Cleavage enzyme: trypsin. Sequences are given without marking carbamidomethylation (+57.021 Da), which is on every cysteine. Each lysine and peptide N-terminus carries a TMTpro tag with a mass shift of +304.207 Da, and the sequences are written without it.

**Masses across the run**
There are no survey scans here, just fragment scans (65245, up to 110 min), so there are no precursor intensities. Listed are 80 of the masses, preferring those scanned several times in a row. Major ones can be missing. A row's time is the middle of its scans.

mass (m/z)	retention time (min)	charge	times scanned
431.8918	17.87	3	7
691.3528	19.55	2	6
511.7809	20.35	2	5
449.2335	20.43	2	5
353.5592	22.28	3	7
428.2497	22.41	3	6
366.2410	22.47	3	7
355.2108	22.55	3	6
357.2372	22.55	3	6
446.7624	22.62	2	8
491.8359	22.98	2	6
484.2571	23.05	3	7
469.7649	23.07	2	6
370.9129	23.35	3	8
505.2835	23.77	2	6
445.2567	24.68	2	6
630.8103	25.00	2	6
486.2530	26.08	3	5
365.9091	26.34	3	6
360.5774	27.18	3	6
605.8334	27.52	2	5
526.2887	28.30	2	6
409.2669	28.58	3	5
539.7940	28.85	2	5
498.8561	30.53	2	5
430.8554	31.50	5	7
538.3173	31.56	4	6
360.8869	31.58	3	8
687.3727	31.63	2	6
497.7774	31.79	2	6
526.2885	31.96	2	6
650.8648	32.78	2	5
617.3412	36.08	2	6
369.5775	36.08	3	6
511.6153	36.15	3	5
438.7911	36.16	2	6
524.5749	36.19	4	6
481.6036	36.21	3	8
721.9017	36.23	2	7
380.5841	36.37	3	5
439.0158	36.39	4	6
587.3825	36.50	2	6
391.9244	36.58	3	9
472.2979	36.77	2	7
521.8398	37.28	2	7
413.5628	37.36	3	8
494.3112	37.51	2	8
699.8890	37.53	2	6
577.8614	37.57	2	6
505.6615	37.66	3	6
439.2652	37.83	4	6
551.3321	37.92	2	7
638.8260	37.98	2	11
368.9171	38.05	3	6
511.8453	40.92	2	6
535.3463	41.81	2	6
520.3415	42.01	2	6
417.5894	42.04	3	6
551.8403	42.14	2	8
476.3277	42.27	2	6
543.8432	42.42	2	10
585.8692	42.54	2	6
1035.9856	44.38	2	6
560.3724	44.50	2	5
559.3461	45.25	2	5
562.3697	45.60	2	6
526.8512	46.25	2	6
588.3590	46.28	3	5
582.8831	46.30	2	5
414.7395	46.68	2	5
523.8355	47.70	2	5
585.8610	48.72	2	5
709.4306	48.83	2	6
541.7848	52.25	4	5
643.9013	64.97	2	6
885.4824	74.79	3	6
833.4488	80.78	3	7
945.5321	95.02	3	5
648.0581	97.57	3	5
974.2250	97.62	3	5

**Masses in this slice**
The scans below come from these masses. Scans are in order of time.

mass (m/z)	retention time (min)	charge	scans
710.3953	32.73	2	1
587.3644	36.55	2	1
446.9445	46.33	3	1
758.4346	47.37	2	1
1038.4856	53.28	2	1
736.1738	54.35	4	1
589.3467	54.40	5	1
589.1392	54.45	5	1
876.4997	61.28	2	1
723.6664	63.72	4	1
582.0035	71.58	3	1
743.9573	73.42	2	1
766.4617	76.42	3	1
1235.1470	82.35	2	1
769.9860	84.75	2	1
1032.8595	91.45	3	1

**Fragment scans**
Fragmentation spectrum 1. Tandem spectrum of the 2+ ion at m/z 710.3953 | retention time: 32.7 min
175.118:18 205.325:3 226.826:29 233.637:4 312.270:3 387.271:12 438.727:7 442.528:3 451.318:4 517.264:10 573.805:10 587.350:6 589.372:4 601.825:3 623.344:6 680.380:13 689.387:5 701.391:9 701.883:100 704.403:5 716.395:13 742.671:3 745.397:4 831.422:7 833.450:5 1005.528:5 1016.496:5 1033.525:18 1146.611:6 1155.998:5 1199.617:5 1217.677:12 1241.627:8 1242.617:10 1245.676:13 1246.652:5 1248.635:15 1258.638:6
Putative peptide: QRDEAEIVR - secure
Annotated peaks: {"y1": 175.12, "y3": 387.27, "b6²⁺": 517.26, "b7²⁺": 573.81, "y5": 587.35, "b2": 589.37, "b8²⁺": 623.34, "parent-H2O²⁺": 701.39, "parent-NH3²⁺": 701.88, "b3": 704.40, "y6": 716.40, "y7": 831.42, "b4": 833.45, "a6": 1005.53, "b6-NH3": 1016.50, "b6": 1033.53, "b7": 1146.61, "a8": 1217.68, "b8": 1245.68}

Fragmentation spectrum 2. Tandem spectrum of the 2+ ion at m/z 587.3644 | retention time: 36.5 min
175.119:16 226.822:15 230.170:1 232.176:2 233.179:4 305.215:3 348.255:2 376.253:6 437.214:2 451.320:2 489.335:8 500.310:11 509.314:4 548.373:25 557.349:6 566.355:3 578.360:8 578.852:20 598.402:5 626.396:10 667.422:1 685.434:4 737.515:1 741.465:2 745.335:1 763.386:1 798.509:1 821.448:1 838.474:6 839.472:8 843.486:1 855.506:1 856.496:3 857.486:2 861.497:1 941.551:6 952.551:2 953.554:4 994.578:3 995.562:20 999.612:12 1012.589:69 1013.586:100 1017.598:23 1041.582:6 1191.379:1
Putative peptide: no confident match

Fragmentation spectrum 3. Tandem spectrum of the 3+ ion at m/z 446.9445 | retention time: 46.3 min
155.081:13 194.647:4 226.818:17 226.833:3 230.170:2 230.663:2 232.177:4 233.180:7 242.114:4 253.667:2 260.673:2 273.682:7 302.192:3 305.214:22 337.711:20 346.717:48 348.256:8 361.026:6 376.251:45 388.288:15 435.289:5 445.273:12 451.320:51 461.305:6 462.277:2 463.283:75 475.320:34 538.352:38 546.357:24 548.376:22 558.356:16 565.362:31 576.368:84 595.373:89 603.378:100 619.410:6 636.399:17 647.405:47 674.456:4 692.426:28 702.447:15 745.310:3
Putative peptide: ASLAPGSK - secure
Annotated peaks: {"int(PG)": 155.08, "int(PGS)": 242.11, "y2-H2O²⁺": 260.67, "tag ion": 305.21, "y4-H2O²⁺": 337.71, "y4²⁺": 346.72, "a1": 348.26, "b1": 376.25, "a2": 435.29, "b2-H2O": 445.27, "y1": 451.32, "b2": 463.28, "y2": 538.35, "a3": 548.38, "b3-H2O": 558.36, "b3": 576.37, "y3": 595.37, "a4": 619.41, "b4": 647.41, "y4": 692.43}

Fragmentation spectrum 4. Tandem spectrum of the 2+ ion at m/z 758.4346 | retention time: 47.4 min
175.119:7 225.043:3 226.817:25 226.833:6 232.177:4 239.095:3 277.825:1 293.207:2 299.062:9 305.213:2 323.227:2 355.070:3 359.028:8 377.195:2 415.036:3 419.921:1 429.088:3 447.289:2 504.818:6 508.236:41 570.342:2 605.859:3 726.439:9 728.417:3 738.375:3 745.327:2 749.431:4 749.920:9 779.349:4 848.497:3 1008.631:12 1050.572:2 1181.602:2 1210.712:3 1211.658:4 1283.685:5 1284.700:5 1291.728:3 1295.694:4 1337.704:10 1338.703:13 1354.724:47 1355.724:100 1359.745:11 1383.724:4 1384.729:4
Putative peptide: KGVDMAMR - secure
Annotated peaks: {"y1": 175.12, "tag ion": 305.21, "y3": 377.20, "b4²⁺": 504.82, "y4": 508.24, "b5²⁺": 570.34, "b6²⁺": 605.86, "parent-H2O²⁺": 749.43, "parent-NH3²⁺": 749.92, "y7": 779.35, "b4": 1008.63, "b6": 1210.71}

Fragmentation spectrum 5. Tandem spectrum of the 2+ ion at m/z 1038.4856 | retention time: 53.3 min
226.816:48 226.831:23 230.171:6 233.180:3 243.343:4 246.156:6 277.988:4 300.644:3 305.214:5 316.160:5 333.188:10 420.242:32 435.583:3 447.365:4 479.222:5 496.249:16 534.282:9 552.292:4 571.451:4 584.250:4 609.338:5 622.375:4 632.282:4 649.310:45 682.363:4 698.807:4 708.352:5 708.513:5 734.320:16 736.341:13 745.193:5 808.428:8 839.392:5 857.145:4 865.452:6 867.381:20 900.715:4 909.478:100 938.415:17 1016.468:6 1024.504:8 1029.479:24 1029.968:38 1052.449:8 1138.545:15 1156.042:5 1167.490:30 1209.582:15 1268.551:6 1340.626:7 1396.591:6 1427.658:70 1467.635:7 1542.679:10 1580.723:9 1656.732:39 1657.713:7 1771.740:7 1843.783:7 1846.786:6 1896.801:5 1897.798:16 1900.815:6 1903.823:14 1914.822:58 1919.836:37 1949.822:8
Putative peptide: DNDSMANDTQALYSAR - secure
Annotated peaks: {"y2": 246.16, "tag ion": 305.21, "y3-NH3": 316.16, "y3": 333.19, "b1": 420.24, "y4-NH3": 479.22, "y4": 496.25, "b2": 534.28, "y5": 609.34, "b3-NH3": 632.28, "b3": 649.31, "a4": 708.35, "b4": 736.34, "y7": 808.43, "a5": 839.39, "b5": 867.38, "y8": 909.48, "b6": 938.42, "y9": 1024.50, "parent-H2O²⁺": 1029.48, "parent-NH3²⁺": 1029.97, "b7": 1052.45, "y10": 1138.55, "b8": 1167.49, "y11": 1209.58, "b9": 1268.55, "y12": 1340.63, "b10": 1396.59, "y13": 1427.66, "b11": 1467.64, "y14": 1542.68, "b12": 1580.72, "y15": 1656.73}

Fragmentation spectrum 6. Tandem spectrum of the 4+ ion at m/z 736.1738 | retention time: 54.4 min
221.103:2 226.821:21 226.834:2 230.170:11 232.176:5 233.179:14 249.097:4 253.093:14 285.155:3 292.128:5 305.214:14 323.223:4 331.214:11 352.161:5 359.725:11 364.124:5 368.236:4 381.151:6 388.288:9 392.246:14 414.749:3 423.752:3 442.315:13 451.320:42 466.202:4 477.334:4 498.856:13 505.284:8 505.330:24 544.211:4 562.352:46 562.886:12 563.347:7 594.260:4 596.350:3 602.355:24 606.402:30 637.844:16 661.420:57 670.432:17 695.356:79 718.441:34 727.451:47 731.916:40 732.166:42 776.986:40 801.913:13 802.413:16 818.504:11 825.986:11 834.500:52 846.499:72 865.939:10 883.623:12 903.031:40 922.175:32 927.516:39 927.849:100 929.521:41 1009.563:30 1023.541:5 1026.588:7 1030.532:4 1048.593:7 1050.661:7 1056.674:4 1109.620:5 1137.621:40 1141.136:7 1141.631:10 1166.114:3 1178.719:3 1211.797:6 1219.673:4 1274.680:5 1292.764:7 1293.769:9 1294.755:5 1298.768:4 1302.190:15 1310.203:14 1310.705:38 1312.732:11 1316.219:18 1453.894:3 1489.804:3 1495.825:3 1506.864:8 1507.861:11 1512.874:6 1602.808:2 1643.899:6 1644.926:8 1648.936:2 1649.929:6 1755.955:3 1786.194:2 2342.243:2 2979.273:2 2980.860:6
Putative peptide: SIGVGQYQHDVNQSQLKK - secure
Annotated peaks: {"int(HD)": 253.09, "int(VGQ)": 285.16, "int(QY)": 292.13, "tag ion": 305.21, "int(HDV)": 352.16, "int(QHD)": 381.15, "b1": 392.25, "y2²⁺": 442.32, "y1": 451.32, "int(HDVN)": 466.20, "a2": 477.33, "y3²⁺": 498.86, "b2": 505.33, "int(YQHD)": 544.21, "b3": 562.35, "y4²⁺": 562.89, "y10³⁺": 602.36, "y5²⁺": 606.40, "b9²⁺": 637.84, "b4": 661.42, "y6²⁺": 670.43, "b10²⁺": 695.36, "b5": 718.44, "y7²⁺": 727.45, "parent-NH3⁴⁺": 731.92, "parent-NH3⁴⁺ isotope": 732.17, "y8²⁺": 776.99, "b12²⁺": 801.91, "b12²⁺ isotope": 802.41, "a6": 818.50, "y9-NH3²⁺": 825.99, "y9²⁺": 834.50, "b6": 846.50, "b13²⁺": 865.94, "y2": 883.62, "y10²⁺": 903.03, "b7": 1009.56, "y12²⁺": 1048.59, "a8": 1109.62, "b8": 1137.62, "y14²⁺": 1141.14, "y14²⁺ isotope": 1141.63, "y5": 1211.80, "b9": 1274.68, "y7": 1453.89, "b12": 1602.81}

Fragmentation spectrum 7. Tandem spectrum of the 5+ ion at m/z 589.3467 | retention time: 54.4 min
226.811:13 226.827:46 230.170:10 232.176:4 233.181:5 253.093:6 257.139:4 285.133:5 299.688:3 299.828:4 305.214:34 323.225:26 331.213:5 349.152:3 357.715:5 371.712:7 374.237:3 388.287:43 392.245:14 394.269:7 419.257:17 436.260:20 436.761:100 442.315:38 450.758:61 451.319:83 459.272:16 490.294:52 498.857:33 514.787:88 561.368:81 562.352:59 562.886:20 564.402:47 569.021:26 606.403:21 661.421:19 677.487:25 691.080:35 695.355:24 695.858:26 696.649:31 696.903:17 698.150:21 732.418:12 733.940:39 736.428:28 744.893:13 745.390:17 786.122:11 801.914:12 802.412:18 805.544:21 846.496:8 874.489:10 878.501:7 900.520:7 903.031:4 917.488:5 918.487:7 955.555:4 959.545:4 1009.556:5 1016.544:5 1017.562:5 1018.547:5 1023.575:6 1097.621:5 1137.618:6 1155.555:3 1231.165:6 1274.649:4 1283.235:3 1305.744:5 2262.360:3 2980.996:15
Putative peptide: SIGVGQYQHDVNQSQLKK at M+1 - probable
Annotated peaks: {"tag ion": 305.21, "int(GQY)": 349.15, "b1": 392.25, "y2²⁺": 442.32, "y1": 451.32, "y3²⁺": 498.86, "b3": 562.35, "y4²⁺": 562.89, "y5²⁺": 606.40, "b4": 661.42, "b10²⁺": 695.36, "b10²⁺ isotope": 695.86, "b11²⁺": 744.89, "b11²⁺ isotope": 745.39, "b12²⁺": 801.91, "b12²⁺ isotope": 802.41, "b6": 846.50, "y10²⁺": 903.03, "b7": 1009.56, "b8": 1137.62}

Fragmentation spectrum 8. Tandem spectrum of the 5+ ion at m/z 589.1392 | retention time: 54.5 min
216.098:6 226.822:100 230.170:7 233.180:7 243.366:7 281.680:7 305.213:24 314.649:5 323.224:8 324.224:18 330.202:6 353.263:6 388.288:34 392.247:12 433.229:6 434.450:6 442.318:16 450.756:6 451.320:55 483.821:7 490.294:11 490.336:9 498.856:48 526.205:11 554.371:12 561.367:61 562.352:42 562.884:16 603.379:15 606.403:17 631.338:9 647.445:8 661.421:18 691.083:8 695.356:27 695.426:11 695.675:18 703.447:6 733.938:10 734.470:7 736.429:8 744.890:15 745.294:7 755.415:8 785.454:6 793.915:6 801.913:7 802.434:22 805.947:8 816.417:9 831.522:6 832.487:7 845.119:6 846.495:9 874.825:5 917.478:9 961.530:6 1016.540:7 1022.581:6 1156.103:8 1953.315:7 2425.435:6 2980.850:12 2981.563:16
Same neutral mass as scan 6, in a different charge state and at about the same time. The peaks in common include scan 6's b6, b10²⁺, b12²⁺, y1, y2²⁺, y3²⁺, y4²⁺ and y5²⁺.
Putative peptide: SIGVGQYQHDVNQSQLKK - secure
Annotated peaks: {"tag ion": 305.21, "b1": 392.25, "y2²⁺": 442.32, "y1": 451.32, "y3²⁺": 498.86, "y4-NH3²⁺": 554.37, "b3": 562.35, "y4²⁺": 562.88, "y5²⁺": 606.40, "b4": 661.42, "b10²⁺": 695.36, "b11²⁺": 744.89, "b12²⁺": 801.91, "b6": 846.50}

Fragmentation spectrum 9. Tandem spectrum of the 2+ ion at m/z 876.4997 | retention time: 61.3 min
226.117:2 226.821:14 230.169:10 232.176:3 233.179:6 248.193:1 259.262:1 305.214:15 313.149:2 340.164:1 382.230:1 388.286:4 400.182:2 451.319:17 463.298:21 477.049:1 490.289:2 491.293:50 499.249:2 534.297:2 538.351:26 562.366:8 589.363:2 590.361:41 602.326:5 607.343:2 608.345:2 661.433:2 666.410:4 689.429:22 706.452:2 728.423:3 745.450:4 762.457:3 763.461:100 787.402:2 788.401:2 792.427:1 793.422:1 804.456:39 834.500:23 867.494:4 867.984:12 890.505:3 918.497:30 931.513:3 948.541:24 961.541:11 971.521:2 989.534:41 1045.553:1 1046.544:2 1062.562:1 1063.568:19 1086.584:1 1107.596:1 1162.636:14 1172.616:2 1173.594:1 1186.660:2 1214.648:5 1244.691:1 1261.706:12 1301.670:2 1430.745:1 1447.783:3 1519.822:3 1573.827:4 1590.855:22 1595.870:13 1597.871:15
Putative peptide: WVVDNAPQSK - secure
Annotated peaks: {"int(PQ)": 226.12, "tag ion": 305.21, "int(PQS)": 313.15, "int(VDNA)": 400.18, "y1": 451.32, "a1": 463.30, "b1": 491.29, "y2": 538.35, "a2": 562.37, "b2": 590.36, "a3": 661.43, "y3": 666.41, "b3": 689.43, "y4-H2O": 745.45, "y4": 763.46, "b4": 804.46, "y5": 834.50, "parent-H2O²⁺": 867.49, "parent-NH3²⁺": 867.98, "a5": 890.51, "b5": 918.50, "y6-NH3": 931.51, "y6": 948.54, "a6": 961.54, "b6-H2O": 971.52, "b6": 989.53, "y7-H2O": 1045.55, "y7-NH3": 1046.54, "y7": 1063.57, "b7": 1086.58, "y8": 1162.64, "b8": 1214.65, "y9": 1261.71, "b9": 1301.67}

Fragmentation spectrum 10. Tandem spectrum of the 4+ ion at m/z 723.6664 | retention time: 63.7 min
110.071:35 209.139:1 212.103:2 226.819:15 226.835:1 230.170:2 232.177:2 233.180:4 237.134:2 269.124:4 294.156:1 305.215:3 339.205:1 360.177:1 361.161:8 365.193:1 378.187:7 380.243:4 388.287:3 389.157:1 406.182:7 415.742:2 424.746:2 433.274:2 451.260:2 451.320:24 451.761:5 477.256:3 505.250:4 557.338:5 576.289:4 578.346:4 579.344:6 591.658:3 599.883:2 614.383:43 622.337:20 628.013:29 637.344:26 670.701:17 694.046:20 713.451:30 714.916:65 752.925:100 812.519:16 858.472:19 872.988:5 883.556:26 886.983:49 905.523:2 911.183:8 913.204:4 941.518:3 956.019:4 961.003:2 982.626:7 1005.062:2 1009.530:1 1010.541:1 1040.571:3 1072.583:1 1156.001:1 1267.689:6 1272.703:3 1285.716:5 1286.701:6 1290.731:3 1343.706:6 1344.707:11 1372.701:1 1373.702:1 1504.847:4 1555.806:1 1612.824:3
Putative peptide: QGIRPGTVIYDPNGHVAVVYK - secure
Annotated peaks: {"H immonium": 110.07, "int(HV-CO)": 209.14, "int(PN)": 212.10, "int(HV)": 237.13, "int(PNG)": 269.12, "int(GHV)": 294.16, "tag ion": 305.22, "int(GHVA)": 365.19, "b4²⁺": 380.24, "int(PNGH)": 406.18, "b1": 433.27, "y1": 451.32, "int(PNGHV)": 505.25, "b8²⁺": 557.34, "int(PNGHVA)": 576.29, "y2": 614.38, "b15³⁺": 637.34, "b17³⁺": 694.05, "y3": 713.45, "b11²⁺": 752.93, "y4": 812.52, "b13²⁺": 858.47, "y5": 883.56, "b14²⁺": 886.98, "y6": 982.63, "b17²⁺": 1040.57, "b11": 1504.85}

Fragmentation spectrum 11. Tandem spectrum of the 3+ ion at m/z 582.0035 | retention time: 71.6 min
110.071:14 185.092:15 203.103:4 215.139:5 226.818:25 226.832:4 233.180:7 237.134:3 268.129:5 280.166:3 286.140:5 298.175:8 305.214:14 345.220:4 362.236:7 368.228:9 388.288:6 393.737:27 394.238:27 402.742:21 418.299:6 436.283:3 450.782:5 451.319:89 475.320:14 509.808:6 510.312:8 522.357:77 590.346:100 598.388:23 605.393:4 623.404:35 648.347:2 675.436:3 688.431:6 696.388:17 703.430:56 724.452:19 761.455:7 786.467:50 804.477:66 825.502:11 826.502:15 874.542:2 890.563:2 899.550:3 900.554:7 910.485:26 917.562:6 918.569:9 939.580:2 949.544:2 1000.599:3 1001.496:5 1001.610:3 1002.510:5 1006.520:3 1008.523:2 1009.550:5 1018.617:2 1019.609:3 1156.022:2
Putative peptide: LYDVDVHFK - secure
Annotated peaks: {"H immonium": 110.07, "tag ion": 305.21, "y3²⁺": 368.23, "b1": 418.30, "y1": 451.32, "y2": 598.39, "b3": 696.39, "b5": 910.49, "y5": 949.54, "b6": 1009.55}
Looks chimeric with: GLDITITTTAK (3+), giving b2 475.32, y2 522.36, b3 590.35, y3 623.40, b4 703.43, y4 724.45, b5 804.48, y5 825.50, b6 917.56, b7 1018.62

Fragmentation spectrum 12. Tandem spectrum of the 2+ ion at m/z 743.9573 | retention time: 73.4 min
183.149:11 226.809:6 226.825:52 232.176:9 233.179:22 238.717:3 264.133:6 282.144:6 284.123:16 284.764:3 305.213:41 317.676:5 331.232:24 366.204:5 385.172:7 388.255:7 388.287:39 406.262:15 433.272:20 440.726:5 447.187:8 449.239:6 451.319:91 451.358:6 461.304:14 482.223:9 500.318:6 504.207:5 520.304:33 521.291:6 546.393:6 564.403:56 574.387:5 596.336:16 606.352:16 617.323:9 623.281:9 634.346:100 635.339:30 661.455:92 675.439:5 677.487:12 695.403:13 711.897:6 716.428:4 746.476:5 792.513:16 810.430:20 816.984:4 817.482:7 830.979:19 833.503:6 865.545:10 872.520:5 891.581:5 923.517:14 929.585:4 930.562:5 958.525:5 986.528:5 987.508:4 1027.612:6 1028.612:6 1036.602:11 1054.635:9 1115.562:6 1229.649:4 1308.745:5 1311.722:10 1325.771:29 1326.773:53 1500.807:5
Putative peptide: QYVDLLK - secure
Annotated peaks: {"tag ion": 305.21, "b1": 433.27, "y1": 451.32, "y2-H2O": 546.39, "y2": 564.40, "b2": 596.34, "y3": 677.49, "b3": 695.40, "y4": 792.51, "b4": 810.43, "y5": 891.58, "b5": 923.52, "b6": 1036.60, "y6": 1054.64}

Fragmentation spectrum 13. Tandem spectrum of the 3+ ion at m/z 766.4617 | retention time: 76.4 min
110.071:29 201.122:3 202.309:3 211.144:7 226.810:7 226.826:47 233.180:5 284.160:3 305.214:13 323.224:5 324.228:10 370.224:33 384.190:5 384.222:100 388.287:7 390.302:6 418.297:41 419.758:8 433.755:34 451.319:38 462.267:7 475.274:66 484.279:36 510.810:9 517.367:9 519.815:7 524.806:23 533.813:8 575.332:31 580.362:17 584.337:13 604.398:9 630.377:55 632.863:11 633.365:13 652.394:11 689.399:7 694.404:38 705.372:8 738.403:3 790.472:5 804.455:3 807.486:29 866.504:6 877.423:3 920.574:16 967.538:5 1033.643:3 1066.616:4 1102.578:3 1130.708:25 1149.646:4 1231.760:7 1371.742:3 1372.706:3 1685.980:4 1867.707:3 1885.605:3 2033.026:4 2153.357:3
Putative peptide: IPDHVTVTPIIINEK - secure
Annotated peaks: {"H immonium": 110.07, "int(VT)": 201.12, "int(PI)": 211.14, "tag ion": 305.21, "int(PII)": 324.23, "b4²⁺": 384.22, "a1": 390.30, "b1": 418.30, "b5²⁺": 433.76, "y1": 451.32, "b6-H2O²⁺": 475.27, "b6²⁺": 484.28, "b7-H2O²⁺": 524.81, "b7²⁺": 533.81, "b8-H2O²⁺": 575.33, "y2": 580.36, "b8²⁺": 584.34, "b3": 630.38, "b9²⁺": 632.86, "b9²⁺ isotope": 633.37, "b10²⁺": 689.40, "y3": 694.40, "y4": 807.49, "b5": 866.50, "y5": 920.57, "b7": 1066.62, "y7": 1130.71, "b8-H2O": 1149.65, "y8": 1231.76}

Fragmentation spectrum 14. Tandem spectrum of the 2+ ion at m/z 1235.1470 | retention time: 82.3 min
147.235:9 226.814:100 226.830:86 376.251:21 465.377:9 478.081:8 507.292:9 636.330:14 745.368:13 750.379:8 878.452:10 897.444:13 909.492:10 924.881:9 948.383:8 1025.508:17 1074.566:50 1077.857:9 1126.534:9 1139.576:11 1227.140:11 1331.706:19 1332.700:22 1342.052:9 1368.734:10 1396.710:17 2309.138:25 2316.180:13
Putative peptide: AMENFQISGIPVGANQSFVR - probable
Annotated peaks: {"b1": 376.25, "b2": 507.29, "b3": 636.33, "b4": 750.38, "y8": 878.45, "b5": 897.44, "b6": 1025.51, "y10": 1074.57, "y13": 1331.71, "y13 isotope": 1332.70}

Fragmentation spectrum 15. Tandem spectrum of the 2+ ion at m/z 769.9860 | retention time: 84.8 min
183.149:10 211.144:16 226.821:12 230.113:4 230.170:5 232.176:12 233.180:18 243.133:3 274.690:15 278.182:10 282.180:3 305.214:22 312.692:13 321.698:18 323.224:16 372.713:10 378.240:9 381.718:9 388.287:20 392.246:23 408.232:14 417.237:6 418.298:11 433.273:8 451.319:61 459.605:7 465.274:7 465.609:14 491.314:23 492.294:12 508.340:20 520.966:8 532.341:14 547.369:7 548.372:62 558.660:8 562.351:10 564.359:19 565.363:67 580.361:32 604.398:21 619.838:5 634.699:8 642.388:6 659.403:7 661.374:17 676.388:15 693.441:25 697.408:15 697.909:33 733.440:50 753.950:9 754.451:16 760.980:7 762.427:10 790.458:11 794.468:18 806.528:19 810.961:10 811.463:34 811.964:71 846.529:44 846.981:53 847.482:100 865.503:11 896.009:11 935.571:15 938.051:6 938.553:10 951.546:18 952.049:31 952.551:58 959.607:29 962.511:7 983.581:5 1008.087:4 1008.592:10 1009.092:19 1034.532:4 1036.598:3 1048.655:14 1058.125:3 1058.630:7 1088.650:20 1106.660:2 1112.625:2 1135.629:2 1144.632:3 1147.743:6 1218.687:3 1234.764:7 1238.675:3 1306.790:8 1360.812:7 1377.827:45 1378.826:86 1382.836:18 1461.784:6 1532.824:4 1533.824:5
Putative peptide: SVLELIEK - secure
Annotated peaks: {"tag ion": 305.21, "b1": 392.25, "y1": 451.32, "b2": 491.31, "y2-H2O": 562.35, "y7-H2O²⁺": 565.36, "y2": 580.36, "b3": 604.40, "y3": 693.44, "b4": 733.44, "parent-H2O²⁺": 760.98, "y4": 806.53, "b5": 846.53, "y5": 935.57, "b6": 959.61, "y6": 1048.66, "b7": 1088.65}
Looks chimeric with: GAVETAEKLDAPLIVVATQGGK (4+), giving b2 433.27, y2 508.34, b3 532.34, b5 762.43, y5 794.47, y6 865.50, b7 962.51

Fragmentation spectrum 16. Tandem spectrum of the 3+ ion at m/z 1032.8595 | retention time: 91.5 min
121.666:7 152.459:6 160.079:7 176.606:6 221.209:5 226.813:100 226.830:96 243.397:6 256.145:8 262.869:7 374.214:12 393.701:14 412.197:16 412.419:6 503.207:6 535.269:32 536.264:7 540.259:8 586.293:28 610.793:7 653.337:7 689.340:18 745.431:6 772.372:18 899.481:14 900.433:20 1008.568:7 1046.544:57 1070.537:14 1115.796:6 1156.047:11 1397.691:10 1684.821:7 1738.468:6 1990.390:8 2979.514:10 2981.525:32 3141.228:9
Putative peptide: DDPGPLFPWQQLAQQGIGAWPDAQR at M+1 - probable
Annotated peaks: {"y3": 374.21, "int(PWQ)": 412.20, "b2": 535.27, "int(PWQQ)": 540.26, "y5": 586.29, "int(PWQQL)": 653.34, "b4": 689.34, "y6": 772.37, "b6": 899.48, "y8": 900.43, "b7": 1046.54, "y10": 1070.54, "y13": 1397.69}

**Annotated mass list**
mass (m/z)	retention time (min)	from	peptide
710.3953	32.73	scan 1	QRDEAEIVR
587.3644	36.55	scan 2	unassigned
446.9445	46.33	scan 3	ASLAPGSK
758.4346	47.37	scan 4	KGVDMAMR
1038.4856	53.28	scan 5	DNDSMANDTQALYSAR
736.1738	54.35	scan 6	SIGVGQYQHDVNQSQLKK
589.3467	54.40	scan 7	SIGVGQYQHDVNQSQLKK at M+1
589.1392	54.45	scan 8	SIGVGQYQHDVNQSQLKK
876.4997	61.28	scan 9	WVVDNAPQSK
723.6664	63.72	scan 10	QGIRPGTVIYDPNGHVAVVYK
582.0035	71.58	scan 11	LYDVDVHFK
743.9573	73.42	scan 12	QYVDLLK
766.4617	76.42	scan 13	IPDHVTVTPIIINEK
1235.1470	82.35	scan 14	AMENFQISGIPVGANQSFVR
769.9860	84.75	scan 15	SVLELIEK
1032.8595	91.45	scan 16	DDPGPLFPWQQLAQQGIGAWPDAQR at M+1